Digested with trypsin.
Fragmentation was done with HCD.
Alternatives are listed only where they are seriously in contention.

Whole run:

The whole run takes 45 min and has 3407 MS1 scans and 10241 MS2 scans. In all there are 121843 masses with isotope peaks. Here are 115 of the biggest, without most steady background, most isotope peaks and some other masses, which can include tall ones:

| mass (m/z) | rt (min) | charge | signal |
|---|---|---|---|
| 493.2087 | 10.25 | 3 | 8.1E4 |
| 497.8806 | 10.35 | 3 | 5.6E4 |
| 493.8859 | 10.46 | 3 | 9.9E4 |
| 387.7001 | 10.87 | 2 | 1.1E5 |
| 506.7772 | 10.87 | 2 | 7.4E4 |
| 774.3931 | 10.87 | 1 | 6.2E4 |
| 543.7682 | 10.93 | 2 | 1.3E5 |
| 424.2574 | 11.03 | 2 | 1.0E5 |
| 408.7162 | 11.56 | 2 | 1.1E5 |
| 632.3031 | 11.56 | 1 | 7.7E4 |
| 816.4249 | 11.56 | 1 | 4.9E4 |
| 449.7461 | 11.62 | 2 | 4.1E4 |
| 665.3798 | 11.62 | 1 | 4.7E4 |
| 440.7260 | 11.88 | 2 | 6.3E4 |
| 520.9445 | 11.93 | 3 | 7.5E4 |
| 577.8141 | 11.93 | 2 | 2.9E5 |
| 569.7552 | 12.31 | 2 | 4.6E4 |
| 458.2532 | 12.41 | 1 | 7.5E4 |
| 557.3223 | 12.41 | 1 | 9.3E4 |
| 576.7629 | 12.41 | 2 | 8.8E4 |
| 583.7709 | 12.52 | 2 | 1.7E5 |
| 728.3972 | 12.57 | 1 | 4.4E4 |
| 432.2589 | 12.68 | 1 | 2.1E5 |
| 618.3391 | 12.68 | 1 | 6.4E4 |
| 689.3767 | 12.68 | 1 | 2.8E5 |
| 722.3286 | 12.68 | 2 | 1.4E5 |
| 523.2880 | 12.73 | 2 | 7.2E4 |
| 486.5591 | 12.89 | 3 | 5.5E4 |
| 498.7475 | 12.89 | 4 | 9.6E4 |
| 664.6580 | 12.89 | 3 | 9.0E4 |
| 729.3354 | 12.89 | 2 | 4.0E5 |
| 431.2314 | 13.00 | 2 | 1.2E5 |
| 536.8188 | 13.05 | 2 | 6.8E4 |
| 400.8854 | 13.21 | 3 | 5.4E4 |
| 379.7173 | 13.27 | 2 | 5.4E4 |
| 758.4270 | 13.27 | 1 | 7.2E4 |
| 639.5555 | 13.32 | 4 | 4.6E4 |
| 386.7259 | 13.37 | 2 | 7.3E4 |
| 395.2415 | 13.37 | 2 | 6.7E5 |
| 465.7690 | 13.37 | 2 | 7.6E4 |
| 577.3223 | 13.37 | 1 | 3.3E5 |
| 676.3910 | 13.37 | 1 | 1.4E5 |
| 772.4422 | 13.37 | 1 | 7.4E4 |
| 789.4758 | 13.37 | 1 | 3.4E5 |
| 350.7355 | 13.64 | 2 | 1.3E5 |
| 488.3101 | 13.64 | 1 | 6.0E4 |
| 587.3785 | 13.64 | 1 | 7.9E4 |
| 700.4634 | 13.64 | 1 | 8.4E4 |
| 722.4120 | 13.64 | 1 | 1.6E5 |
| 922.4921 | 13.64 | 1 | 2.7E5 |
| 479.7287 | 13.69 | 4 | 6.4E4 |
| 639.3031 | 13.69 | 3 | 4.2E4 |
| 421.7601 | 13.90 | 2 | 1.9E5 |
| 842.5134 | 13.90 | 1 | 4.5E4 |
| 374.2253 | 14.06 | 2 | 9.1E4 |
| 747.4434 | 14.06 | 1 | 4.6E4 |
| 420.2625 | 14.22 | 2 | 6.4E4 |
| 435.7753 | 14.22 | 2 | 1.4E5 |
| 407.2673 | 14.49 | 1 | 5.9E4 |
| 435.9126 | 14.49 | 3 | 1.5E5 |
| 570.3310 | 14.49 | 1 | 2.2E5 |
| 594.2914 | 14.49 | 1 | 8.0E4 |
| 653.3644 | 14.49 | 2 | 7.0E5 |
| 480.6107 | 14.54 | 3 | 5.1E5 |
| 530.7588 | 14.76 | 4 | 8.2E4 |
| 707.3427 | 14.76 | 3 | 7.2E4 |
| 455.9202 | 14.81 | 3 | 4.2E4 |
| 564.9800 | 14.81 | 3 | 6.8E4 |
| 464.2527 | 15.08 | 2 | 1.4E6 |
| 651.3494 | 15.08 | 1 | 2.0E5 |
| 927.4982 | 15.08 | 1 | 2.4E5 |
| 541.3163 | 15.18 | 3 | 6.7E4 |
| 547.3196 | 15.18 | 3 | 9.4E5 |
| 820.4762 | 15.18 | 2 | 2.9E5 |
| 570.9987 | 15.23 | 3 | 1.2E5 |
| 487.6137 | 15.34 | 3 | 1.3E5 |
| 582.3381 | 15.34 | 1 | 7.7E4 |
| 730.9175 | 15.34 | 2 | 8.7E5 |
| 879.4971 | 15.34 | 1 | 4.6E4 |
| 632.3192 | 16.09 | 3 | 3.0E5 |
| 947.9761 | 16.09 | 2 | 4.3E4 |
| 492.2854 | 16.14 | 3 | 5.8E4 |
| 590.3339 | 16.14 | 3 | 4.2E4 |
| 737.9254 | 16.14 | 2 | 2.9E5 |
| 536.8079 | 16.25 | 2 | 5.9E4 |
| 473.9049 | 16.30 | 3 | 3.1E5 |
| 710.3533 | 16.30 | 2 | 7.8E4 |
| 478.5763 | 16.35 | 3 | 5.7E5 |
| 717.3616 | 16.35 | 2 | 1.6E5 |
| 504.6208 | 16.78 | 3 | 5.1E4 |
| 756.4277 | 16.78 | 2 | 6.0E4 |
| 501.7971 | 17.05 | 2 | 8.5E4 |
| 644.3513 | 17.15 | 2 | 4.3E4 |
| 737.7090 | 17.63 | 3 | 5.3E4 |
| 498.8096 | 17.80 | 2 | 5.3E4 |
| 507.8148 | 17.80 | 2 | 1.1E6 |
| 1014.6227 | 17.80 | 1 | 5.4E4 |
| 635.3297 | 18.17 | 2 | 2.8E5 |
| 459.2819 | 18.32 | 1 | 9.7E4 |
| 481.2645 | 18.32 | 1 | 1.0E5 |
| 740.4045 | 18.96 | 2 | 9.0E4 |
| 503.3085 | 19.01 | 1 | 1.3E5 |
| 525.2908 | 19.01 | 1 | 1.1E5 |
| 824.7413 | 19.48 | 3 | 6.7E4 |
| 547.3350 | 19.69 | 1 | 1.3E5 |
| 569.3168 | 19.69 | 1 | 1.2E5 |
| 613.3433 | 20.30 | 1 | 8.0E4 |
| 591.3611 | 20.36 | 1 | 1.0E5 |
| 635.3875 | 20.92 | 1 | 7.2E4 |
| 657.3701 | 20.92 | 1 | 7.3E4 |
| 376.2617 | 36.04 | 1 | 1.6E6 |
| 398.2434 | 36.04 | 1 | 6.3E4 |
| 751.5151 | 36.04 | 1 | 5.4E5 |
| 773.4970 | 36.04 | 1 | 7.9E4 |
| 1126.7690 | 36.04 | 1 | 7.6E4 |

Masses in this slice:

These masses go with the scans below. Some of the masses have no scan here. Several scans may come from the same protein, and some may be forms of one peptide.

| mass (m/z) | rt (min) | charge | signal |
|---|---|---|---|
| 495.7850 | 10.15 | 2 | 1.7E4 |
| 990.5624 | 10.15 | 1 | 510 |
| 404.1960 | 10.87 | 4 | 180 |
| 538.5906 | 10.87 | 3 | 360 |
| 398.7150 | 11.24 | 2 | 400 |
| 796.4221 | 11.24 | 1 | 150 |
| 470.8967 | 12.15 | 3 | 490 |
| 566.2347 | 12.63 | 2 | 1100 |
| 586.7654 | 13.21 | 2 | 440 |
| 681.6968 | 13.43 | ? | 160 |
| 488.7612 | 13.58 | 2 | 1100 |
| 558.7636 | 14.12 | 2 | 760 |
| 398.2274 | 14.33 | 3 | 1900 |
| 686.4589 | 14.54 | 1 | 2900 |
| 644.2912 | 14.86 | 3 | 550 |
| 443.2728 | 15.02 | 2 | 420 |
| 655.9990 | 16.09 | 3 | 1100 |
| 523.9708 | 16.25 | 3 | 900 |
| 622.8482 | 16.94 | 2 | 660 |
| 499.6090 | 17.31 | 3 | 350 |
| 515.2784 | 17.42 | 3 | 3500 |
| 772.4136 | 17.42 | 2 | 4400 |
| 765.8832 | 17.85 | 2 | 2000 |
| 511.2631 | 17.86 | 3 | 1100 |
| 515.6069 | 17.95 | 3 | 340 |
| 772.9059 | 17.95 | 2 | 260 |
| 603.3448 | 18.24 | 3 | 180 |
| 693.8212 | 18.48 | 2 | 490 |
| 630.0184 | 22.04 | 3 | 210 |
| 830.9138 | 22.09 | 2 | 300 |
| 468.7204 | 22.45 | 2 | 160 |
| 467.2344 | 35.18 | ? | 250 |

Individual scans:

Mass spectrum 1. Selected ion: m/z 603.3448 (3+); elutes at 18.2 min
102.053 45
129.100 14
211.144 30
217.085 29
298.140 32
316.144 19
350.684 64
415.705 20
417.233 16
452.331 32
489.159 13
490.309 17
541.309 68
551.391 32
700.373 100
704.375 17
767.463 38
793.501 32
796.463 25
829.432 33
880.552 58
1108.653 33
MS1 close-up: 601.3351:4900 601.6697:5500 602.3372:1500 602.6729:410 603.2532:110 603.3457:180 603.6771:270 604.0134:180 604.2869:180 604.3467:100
Likeliest peptide: DTVIKPLLVEPEGIER
Confidence: 90%
Interpreted peaks:
102.053: Imm-E
211.144: int(PL)
217.085: b2
298.140: b3-H2O
316.144: b3
350.684: y6²⁺
490.309: b9²⁺
700.373: y6
767.463: b7
796.463: y14²⁺
880.552: b8
1108.653: b10

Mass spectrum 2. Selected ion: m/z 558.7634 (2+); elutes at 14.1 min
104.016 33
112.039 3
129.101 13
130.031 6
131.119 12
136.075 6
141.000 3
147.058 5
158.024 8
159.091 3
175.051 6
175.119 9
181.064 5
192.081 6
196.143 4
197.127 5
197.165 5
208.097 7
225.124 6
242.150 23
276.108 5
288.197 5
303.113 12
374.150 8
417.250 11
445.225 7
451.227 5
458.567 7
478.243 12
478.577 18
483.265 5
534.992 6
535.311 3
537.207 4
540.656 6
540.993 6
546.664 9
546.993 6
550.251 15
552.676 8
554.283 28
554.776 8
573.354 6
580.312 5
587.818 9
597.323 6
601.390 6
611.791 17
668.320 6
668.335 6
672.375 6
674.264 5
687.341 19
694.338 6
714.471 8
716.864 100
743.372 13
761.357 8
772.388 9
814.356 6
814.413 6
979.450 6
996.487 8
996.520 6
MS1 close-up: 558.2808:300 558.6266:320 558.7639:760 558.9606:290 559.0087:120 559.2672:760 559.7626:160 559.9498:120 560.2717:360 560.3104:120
Likeliest peptide: C(pam)QAYYELR
Confidence: 35%
Interpreted peaks:
136.075: Imm-Y
147.058: a1
175.119: y1
303.113: b2
374.150: b3
417.250: y3
537.207: b4
550.251: prec-NH3²⁺
580.312: y4
743.372: y5
814.413: y6

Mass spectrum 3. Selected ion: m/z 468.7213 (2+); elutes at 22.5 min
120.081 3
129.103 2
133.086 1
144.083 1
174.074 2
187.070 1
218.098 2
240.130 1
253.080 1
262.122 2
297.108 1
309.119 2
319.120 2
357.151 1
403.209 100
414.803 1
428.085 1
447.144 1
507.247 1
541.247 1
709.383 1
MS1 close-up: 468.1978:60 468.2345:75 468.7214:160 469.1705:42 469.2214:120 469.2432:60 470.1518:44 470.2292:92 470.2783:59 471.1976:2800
Likeliest peptide: unassigned

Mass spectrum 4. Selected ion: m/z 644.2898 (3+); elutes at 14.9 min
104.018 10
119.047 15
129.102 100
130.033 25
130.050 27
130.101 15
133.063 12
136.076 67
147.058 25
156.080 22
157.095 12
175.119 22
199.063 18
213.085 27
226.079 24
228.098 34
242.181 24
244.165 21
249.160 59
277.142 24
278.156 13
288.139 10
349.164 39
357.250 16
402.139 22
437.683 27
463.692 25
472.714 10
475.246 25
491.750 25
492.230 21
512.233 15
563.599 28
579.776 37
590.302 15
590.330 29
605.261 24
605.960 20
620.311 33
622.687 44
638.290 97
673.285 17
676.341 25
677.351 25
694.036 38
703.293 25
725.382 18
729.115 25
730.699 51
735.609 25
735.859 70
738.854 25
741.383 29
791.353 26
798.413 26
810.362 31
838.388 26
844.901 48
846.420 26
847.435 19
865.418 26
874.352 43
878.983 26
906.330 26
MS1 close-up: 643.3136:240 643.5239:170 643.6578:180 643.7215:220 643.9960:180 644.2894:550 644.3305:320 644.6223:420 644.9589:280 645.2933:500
Likeliest peptide: TPENYPNAGLTM(ox)NYC(pam)R
Confidence: 40%
Interpreted peaks:
136.076: Imm-Y
175.119: y1
349.164: y2
437.683: y6²⁺
512.233: y3
605.261: b5
638.290: prec-H2O³⁺
810.362: y6-CH4SO
874.352: y6

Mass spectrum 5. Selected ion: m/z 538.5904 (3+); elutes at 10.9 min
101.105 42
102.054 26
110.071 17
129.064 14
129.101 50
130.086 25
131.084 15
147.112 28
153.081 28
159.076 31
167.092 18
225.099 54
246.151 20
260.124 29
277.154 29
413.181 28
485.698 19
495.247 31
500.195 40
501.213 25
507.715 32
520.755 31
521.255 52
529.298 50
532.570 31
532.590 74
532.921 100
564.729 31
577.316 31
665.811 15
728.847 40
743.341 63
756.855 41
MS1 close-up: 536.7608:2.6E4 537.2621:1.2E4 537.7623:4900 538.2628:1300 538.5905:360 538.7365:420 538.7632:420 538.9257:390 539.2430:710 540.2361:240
Likeliest peptide: TGEERHDC(pam)FLAHK
Confidence: 85%
Interpreted peaks:
102.054: Imm-E
110.071: Imm-H
129.101: y1-H2O
130.086: y1-NH3
131.084: a2
147.112: y1
159.076: b2
260.124: a3
413.181: b7²⁺
500.195: b8²⁺
521.255: y8²⁺
532.590: prec-H2O³⁺
532.921: prec-NH3³⁺
564.729: b9-H2O²⁺
756.855: y12²⁺

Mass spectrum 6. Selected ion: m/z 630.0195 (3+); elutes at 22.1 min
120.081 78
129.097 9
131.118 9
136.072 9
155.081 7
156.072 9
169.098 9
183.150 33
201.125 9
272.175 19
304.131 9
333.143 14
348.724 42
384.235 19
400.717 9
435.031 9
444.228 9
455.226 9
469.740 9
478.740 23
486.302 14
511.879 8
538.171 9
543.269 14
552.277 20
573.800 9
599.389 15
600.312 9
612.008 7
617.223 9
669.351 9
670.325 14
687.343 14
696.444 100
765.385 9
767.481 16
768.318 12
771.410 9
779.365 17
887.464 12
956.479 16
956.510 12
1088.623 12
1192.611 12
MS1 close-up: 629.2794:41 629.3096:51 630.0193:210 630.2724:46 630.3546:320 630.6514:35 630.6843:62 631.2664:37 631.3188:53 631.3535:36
Likeliest peptide: QPFVQSLSSFAPITLPR
Confidence: 99%
Interpreted peaks:
120.081: Imm-F
169.098: int(AP)
201.125: int(SL)
272.175: y2
348.724: y6²⁺
384.235: y7²⁺
455.226: b4-NH3
486.302: y4
599.389: y5
600.312: b5
670.325: b6-NH3
687.343: b6
696.444: y6
767.481: y7
887.464: b8
956.479: b9-H2O
1088.623: y10
1192.611: b11

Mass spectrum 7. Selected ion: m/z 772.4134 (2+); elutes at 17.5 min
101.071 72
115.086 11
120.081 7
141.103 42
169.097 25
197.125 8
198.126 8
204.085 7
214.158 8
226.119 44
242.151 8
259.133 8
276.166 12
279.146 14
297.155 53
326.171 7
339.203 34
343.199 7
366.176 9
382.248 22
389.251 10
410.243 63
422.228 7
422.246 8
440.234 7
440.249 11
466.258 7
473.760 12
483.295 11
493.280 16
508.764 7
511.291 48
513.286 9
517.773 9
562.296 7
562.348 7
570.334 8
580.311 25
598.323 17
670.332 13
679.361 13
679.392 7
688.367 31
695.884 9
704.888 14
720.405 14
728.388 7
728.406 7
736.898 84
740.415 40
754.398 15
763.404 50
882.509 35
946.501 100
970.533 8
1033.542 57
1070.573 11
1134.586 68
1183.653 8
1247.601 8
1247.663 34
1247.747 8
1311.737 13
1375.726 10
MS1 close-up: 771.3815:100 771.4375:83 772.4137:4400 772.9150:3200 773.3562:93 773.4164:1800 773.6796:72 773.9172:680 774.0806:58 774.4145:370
Likeliest peptide: APQLTSPELM(ox)ALTR
Confidence: 99%
Interpreted peaks:
101.071: Imm-Q
141.103: a2
169.097: b2
226.119: int(PQ)
242.151: int(QL)
276.166: y2
279.146: b3-H2O
297.155: b3
339.203: int(PQL)
343.199: int(QLT)
382.248: a4
389.251: y3
410.243: b4
440.249: int(PQLT)
473.760: y8²⁺
483.295: a5
493.280: b5-H2O
508.764: y9-NH3²⁺
511.291: b5
580.311: b6-H2O
598.323: b6
679.361: y12-H2O²⁺
688.367: y12²⁺
720.405: y6
728.388: y13-NH3²⁺
736.898: y13²⁺
740.415: prec-CH4SO²⁺
763.404: prec-H2O²⁺
882.509: y8-CH4SO
946.501: y8
1033.542: y9
1134.586: y10
1247.663: y11
1311.737: y12-CH4SO
1375.726: y12

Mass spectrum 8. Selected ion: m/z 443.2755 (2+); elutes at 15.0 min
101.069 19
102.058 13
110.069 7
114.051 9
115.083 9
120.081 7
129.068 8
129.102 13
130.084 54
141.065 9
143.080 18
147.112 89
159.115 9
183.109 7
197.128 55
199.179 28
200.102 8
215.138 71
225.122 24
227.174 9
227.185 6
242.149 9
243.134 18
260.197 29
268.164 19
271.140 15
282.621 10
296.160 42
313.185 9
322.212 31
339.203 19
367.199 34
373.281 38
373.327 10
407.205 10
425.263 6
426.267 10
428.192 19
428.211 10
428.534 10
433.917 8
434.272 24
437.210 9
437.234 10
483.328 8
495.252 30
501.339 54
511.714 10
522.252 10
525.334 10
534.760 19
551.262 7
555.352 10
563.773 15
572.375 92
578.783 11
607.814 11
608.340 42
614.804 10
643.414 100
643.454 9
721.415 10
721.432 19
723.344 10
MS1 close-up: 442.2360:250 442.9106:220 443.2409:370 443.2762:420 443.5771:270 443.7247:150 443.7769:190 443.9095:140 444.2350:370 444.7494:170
Likeliest peptide: ELAAQLIK
Confidence: 99%
Interpreted peaks:
129.102: y1-H2O
130.084: y1-NH3
143.080: int(AA)
147.112: y1
199.179: int(LI-CO)
200.102: int(AQ)
215.138: a2
225.122: b2-H2O
227.174: int(LI)
242.149: int(QL)
243.134: b2
260.197: y2
271.140: int(AAQ)
296.160: b3-H2O
313.185: int(AQL)
322.212: y6²⁺
367.199: b4-H2O
373.281: y3
434.272: prec-H2O²⁺
483.328: y4-H2O
495.252: b5-H2O
501.339: y4
555.352: y5-NH3
572.375: y5
608.340: b6-H2O
643.414: y6

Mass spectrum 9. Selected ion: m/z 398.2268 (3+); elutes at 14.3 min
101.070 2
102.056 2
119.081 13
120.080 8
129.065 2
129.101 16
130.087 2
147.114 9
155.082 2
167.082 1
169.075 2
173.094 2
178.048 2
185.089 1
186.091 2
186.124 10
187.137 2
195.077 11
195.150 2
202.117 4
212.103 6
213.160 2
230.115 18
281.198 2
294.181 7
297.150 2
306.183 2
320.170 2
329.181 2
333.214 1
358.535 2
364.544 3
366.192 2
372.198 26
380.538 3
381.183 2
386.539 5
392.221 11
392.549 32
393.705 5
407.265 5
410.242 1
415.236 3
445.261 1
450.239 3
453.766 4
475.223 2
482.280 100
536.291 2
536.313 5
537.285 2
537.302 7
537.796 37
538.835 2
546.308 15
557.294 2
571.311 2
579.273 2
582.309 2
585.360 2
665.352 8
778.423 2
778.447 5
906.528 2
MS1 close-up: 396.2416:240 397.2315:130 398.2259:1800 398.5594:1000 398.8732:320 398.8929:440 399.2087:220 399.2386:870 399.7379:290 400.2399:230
Likeliest peptide: TQGKIEELFK
Confidence: 99%
Interpreted peaks:
101.070: Imm-Q
102.056: Imm-E
120.080: Imm-F
129.101: y1-H2O
130.087: y1-NH3
147.114: y1
186.124: int(GK)
202.117: a2
212.103: b2-H2O
230.115: b2
294.181: y2
329.181: b6²⁺
364.544: y9³⁺
392.221: prec-H2O³⁺
392.549: prec-NH3³⁺
393.705: b7²⁺
407.265: y3
415.236: b4
445.261: y7-NH3²⁺
450.239: b8²⁺
453.766: y7²⁺
482.280: y8²⁺
536.313: y4
537.302: y9-H2O²⁺
537.796: y9-NH3²⁺
546.308: y9²⁺
665.352: y5
778.423: y6
906.528: y7

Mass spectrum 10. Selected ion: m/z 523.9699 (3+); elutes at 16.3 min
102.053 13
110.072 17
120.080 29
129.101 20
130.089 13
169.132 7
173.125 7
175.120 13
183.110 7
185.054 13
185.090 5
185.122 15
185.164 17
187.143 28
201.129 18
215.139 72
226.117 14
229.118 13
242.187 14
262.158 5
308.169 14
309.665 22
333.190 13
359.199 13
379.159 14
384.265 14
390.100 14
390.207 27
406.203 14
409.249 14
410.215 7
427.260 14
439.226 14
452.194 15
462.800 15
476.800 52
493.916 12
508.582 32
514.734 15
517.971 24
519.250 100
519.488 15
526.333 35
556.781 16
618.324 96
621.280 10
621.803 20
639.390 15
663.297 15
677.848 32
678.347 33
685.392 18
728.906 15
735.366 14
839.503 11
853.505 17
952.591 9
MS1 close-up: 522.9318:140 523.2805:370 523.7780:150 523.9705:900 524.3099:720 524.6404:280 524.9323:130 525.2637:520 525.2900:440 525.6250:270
Likeliest peptide: LSLKLPSNVVEGSAR
Confidence: 99%
Interpreted peaks:
175.120: y1
183.110: b2-H2O
229.118: int(VE)
242.187: int(LK)
309.665: y6²⁺
333.190: y3
359.199: y7²⁺
390.207: y4
427.260: b8²⁺
476.800: b9²⁺
517.971: prec-H2O³⁺
519.250: y5
526.333: b10²⁺
618.324: y6
685.392: y13²⁺
728.906: y14²⁺
853.505: b8
952.591: b9

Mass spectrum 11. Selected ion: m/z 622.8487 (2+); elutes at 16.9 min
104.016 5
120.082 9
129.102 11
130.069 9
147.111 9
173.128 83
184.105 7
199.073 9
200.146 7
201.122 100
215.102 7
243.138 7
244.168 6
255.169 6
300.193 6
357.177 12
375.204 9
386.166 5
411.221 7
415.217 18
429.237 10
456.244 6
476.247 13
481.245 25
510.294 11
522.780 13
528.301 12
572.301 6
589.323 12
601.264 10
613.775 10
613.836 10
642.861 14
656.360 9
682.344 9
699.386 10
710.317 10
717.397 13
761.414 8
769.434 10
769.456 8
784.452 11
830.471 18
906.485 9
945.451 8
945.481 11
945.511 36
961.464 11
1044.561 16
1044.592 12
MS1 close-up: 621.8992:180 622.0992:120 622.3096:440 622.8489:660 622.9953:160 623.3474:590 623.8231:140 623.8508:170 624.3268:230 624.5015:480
Likeliest peptide: SLVDLQLTNNK
Confidence: 99%
Interpreted peaks:
129.102: y1-H2O
147.111: y1
173.128: a2
201.122: b2
215.102: int(VD)
300.193: b3
357.177: int(DLQ)
375.204: y3
415.217: b4
456.244: int(VDLQ)
476.247: y4
510.294: b5-H2O
522.780: y9²⁺
528.301: b5
572.301: y5-NH3
589.323: y5
613.836: prec-H2O²⁺
656.360: b6
699.386: y6-H2O
717.397: y6
769.456: b7
830.471: y7
945.511: y8
1044.561: y9

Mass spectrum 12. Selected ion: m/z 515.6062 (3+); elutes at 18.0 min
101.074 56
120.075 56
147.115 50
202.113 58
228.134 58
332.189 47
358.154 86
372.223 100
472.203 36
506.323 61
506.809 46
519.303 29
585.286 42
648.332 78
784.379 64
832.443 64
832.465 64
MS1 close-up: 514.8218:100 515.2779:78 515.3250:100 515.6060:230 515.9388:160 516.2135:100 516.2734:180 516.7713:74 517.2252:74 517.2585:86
Likeliest peptide: INDEIQALEFPQK
Confidence: 99%
Interpreted peaks:
228.134: b2
372.223: y3
472.203: b4
585.286: b5
648.332: y5
784.379: b7

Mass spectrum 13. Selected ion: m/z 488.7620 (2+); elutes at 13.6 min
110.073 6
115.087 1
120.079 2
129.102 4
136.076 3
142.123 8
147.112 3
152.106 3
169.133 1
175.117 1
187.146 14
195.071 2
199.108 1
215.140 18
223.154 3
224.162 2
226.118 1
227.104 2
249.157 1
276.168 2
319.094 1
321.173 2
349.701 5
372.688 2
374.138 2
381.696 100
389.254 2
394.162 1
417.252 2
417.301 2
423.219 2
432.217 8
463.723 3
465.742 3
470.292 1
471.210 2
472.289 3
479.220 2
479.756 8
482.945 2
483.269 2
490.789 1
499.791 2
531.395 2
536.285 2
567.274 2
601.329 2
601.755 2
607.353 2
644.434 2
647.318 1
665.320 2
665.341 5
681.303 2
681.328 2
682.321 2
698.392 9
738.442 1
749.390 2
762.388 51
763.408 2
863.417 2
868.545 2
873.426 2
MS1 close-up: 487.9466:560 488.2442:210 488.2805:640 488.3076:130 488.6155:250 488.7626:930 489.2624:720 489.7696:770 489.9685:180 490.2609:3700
Likeliest peptide: LTPEM(ox)LTR
Confidence: 99%
Interpreted peaks:
175.117: y1
187.146: a2
199.108: int(TP)
215.140: b2
227.104: int(PE)
276.168: y2
372.688: y6-H2O²⁺
374.138: int(PEM(ox))
381.696: y6²⁺
389.254: y3
423.219: b4-H2O
432.217: y7²⁺
472.289: y4-CH4SO
479.756: prec-H2O²⁺
536.285: y4
601.329: y5-CH4SO
647.318: y5-H2O
665.320: y5
762.388: y6
863.417: y7

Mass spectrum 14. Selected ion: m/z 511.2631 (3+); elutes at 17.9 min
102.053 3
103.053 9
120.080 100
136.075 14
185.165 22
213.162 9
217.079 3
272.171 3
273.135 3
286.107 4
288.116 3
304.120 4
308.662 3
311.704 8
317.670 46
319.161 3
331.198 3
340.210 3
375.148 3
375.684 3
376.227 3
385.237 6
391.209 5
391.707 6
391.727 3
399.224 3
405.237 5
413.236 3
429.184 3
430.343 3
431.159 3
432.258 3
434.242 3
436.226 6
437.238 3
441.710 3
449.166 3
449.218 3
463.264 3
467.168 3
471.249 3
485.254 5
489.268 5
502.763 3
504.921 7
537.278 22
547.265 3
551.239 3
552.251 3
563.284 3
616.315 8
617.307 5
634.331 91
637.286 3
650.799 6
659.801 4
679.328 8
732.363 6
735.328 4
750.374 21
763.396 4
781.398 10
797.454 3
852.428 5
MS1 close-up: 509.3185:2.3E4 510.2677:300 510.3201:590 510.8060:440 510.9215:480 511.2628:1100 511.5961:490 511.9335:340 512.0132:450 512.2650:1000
Likeliest peptide: VLYSSEAFPTNFR via the M+1 peak
Confidence: 99%
Interpreted peaks:
120.080: Imm-F
136.075: Imm-Y
185.165: a2
213.162: b2
308.662: y5-H2O²⁺
317.670: y5²⁺
376.227: b3
391.209: y6²⁺
391.707: y6²⁺ iso1
436.226: y3
463.264: b4
504.921: prec-H2O³⁺
537.278: y4
616.315: y5-H2O
617.307: y5-NH3
634.331: y5
650.799: y11-H2O²⁺
659.801: y11²⁺
679.328: b6
732.363: b7-H2O
750.374: b7
763.396: y6-H2O
781.398: y6
852.428: y7

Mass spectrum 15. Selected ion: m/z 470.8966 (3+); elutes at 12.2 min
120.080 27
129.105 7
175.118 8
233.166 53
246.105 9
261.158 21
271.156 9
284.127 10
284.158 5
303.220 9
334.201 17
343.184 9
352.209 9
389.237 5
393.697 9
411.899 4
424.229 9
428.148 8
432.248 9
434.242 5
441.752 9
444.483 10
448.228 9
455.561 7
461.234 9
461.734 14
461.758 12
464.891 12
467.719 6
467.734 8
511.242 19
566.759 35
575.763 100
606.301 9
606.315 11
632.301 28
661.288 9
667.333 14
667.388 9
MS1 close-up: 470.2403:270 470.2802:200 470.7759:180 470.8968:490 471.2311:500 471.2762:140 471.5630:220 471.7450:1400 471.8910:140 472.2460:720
Likeliest peptide: not identified

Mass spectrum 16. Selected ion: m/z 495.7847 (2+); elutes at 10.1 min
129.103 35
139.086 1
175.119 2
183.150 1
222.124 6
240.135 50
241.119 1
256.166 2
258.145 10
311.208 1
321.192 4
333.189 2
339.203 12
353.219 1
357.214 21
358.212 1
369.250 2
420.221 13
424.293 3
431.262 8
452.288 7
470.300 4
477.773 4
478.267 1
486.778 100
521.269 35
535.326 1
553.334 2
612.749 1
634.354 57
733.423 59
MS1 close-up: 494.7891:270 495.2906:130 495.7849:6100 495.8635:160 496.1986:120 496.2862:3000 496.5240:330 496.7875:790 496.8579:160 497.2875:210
Likeliest peptide: EKVLTSSAR
Confidence: 99%
Interpreted peaks:
175.119: y1
240.135: b2-H2O
241.119: b2-NH3
258.145: b2
333.189: y3
339.203: b3-H2O
357.214: b3
358.212: y7-H2O²⁺
420.221: y4
431.262: y8²⁺
452.288: b4-H2O
470.300: b4
486.778: prec-H2O²⁺
521.269: y5
553.334: b5-H2O
634.354: y6
733.423: y7

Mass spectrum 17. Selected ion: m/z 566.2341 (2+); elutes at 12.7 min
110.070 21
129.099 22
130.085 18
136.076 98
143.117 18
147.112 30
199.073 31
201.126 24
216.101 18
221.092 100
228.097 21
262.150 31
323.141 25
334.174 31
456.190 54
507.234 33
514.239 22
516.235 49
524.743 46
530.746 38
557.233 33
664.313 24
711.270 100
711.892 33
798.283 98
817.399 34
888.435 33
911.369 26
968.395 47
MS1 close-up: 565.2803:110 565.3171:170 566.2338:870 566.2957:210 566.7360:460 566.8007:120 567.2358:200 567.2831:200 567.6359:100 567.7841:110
Likeliest peptide: unknown

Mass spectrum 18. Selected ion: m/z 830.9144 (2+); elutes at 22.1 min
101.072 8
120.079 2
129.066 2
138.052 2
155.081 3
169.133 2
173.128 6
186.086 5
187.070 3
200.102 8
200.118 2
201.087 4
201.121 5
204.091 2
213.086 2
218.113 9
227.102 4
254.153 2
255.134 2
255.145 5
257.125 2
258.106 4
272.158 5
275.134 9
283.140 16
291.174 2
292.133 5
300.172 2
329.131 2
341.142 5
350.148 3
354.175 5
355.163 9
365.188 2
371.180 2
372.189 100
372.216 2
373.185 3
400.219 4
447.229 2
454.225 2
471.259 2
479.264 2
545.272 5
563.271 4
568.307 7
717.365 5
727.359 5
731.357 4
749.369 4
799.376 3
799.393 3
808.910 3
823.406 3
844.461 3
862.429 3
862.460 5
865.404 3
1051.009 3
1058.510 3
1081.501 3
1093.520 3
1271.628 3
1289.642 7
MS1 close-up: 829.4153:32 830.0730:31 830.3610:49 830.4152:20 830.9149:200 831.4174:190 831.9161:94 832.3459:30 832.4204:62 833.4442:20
Likeliest peptide: SIAQYWLGC(pam)PVPGQA
Confidence: 75%
Interpreted peaks:
101.072: Imm-Q
155.081: int(PG)
173.128: a2
186.086: int(GQ)
200.102: y2-H2O
201.087: y2-NH3
201.121: b2
218.113: y2
254.153: b3-H2O
257.125: y3-H2O
258.106: y3-NH3
272.158: b3
275.134: y3
283.140: int(PGQ)
300.172: int(WL)
329.131: int(GC(pam)P)
350.148: int(YW)
354.175: y4-H2O
355.163: y4-NH3
372.189: y4
400.219: b4
454.225: y5-NH3
471.259: y5
479.264: int(PVPGQ)
545.272: b5-H2O
568.307: y6
731.357: b6-H2O
749.369: b6
799.376: y8
862.460: b7
1081.501: y10-NH3
1093.520: b9
1271.628: b11-H2O
1289.642: b11

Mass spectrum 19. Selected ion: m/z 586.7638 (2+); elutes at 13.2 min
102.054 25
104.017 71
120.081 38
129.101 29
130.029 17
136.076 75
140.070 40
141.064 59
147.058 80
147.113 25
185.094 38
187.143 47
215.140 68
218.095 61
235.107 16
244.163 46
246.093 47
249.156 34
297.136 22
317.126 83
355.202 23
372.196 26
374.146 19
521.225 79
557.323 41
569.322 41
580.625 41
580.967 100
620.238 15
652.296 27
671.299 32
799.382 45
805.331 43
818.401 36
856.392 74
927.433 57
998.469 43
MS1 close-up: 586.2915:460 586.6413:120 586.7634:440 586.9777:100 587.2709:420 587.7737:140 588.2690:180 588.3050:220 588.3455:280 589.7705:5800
Likeliest peptide: C(pam)AAGFEYGQR
Confidence: 90%
Interpreted peaks:
102.054: Imm-E
120.081: Imm-F
136.076: Imm-Y
147.058: a1
218.095: a2
246.093: b2
317.126: b3
374.146: b4
521.225: b5
652.296: y5
799.382: y6
856.392: y7
927.433: y8
998.469: y9

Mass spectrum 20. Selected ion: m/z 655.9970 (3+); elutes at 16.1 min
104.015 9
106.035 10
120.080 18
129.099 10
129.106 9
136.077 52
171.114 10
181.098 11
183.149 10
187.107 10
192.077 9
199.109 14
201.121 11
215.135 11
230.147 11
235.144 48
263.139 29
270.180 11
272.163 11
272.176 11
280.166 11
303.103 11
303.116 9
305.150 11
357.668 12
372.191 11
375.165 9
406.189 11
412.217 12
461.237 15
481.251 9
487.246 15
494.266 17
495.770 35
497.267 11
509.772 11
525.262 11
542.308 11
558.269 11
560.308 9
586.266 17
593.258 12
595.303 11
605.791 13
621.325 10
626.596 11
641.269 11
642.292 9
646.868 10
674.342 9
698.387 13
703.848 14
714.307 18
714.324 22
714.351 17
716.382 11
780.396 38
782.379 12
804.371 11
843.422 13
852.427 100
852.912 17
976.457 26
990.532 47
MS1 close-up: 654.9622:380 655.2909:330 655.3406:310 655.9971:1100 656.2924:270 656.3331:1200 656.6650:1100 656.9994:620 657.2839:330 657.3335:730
Likeliest peptide: VYPTVNC(pam)QPLGQTSLM(ox)K
Confidence: 70%
Interpreted peaks:
136.077: Imm-Y
171.114: int(LG)
181.098: int(PT-H2O)
199.109: int(PT)
235.144: a2
263.139: b2
412.217: int(PTVN)
461.237: b4
494.266: y4
495.770: y9²⁺
560.308: b5
586.266: int(PTVNC(pam))
703.848: y12²⁺
714.324: int(PTVNC(pam)Q)
780.396: y7
843.422: y15-H2O²⁺
852.427: y15²⁺
976.457: b8
990.532: y9

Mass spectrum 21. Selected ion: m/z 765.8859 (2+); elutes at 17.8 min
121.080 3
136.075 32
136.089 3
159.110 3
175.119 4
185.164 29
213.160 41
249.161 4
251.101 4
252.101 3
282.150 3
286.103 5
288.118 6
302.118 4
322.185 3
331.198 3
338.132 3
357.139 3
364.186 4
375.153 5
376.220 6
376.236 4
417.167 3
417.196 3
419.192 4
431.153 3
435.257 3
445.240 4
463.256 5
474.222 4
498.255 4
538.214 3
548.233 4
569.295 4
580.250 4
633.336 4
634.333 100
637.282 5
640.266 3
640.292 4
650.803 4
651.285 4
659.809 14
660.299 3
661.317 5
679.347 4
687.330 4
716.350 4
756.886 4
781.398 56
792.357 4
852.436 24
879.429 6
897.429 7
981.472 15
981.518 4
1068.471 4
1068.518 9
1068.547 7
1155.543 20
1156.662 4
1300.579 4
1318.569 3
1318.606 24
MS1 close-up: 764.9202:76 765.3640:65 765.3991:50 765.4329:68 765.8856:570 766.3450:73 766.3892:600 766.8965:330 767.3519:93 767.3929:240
Likeliest peptide: VLYSSEAFPTNFR
Confidence: 99%
Interpreted peaks:
136.075: Imm-Y
175.119: y1
185.164: a2
213.160: b2
251.101: int(YS)
288.118: int(SEA)
322.185: y2
338.132: int(YSS)
364.186: int(LYS)
375.153: int(SSEA)
376.220: b3
435.257: a4
445.240: b4-H2O
463.256: b4
634.333: y5
650.803: y11-H2O²⁺
651.285: y11-NH3²⁺
659.809: y11²⁺
661.317: b6-H2O
716.350: y12²⁺
756.886: prec-H2O²⁺
781.398: y6
852.436: y7
879.429: b8-H2O
897.429: b8
981.472: y8
1068.518: y9
1155.543: y10
1300.579: y11-H2O
1318.606: y11

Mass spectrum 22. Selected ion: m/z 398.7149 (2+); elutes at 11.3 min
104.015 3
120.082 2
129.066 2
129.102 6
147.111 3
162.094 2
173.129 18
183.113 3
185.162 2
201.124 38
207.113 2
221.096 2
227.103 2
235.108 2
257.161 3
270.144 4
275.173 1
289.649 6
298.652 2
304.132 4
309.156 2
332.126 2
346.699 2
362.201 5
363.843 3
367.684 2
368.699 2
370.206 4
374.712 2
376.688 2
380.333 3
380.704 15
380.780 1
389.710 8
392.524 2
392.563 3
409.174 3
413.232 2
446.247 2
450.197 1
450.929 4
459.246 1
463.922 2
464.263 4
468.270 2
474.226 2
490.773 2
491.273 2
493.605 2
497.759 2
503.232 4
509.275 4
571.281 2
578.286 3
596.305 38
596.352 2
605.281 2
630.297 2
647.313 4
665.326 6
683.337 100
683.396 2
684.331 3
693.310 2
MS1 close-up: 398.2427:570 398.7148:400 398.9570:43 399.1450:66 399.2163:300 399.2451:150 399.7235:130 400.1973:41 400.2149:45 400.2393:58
Likeliest peptide: ISSFSQK
Confidence: 99%
Interpreted peaks:
120.082: Imm-F
129.102: y1-H2O
147.111: y1
173.129: a2
183.113: b2-H2O
201.124: b2
207.113: int(SF-CO)
235.108: int(SF)
257.161: y2-H2O
270.144: b3-H2O
275.173: y2
289.649: y5-H2O²⁺
298.652: y5²⁺
362.201: y3
389.710: prec-H2O²⁺
409.174: int(SSFS)
450.197: int(SFSQ)
509.275: y4
578.286: y5-H2O
596.305: y5
665.326: y6-H2O
683.337: y6

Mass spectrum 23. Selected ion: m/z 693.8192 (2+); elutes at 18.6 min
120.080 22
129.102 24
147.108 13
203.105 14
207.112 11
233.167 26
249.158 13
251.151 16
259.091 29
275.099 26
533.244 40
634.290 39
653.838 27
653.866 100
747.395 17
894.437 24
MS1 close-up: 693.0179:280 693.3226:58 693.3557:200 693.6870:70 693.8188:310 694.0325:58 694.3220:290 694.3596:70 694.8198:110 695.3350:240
Likeliest peptide: unknown

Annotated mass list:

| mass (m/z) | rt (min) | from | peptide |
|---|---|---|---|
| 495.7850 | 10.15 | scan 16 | EKVLTSSAR |
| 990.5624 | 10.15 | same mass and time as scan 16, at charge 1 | EKVLTSSAR |
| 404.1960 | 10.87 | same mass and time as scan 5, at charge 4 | TGEERHDC(pam)FLAHK |
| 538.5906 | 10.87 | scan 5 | TGEERHDC(pam)FLAHK |
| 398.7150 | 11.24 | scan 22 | ISSFSQK |
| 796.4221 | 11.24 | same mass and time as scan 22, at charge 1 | ISSFSQK |
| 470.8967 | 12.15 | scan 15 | unknown |
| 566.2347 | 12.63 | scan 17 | unknown |
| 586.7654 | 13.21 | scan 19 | C(pam)AAGFEYGQR |
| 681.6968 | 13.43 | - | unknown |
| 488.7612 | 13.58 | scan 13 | LTPEM(ox)LTR |
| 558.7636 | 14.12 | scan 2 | C(pam)QAYYELR (only a guess) |
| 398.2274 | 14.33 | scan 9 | TQGKIEELFK |
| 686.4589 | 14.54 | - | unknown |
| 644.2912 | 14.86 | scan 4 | TPENYPNAGLTM(ox)NYC(pam)R (only a guess) |
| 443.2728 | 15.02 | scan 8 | ELAAQLIK |
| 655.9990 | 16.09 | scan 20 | VYPTVNC(pam)QPLGQTSLM(ox)K (uncertain) |
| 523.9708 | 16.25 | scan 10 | LSLKLPSNVVEGSAR |
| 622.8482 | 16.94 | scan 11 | SLVDLQLTNNK |
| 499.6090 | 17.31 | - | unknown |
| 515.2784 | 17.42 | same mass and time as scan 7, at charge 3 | APQLTSPELM(ox)ALTR |
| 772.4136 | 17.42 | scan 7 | APQLTSPELM(ox)ALTR |
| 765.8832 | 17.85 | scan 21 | VLYSSEAFPTNFR |
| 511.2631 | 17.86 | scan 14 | VLYSSEAFPTNFR via the M+1 peak |
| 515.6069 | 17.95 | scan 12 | INDEIQALEFPQK |
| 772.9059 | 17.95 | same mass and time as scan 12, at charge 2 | INDEIQALEFPQK |
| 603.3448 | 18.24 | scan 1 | DTVIKPLLVEPEGIER |
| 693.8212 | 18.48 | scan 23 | unknown |
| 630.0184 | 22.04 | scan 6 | QPFVQSLSSFAPITLPR |
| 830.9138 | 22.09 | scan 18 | SIAQYWLGC(pam)PVPGQA (uncertain) |
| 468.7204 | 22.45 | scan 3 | unknown |
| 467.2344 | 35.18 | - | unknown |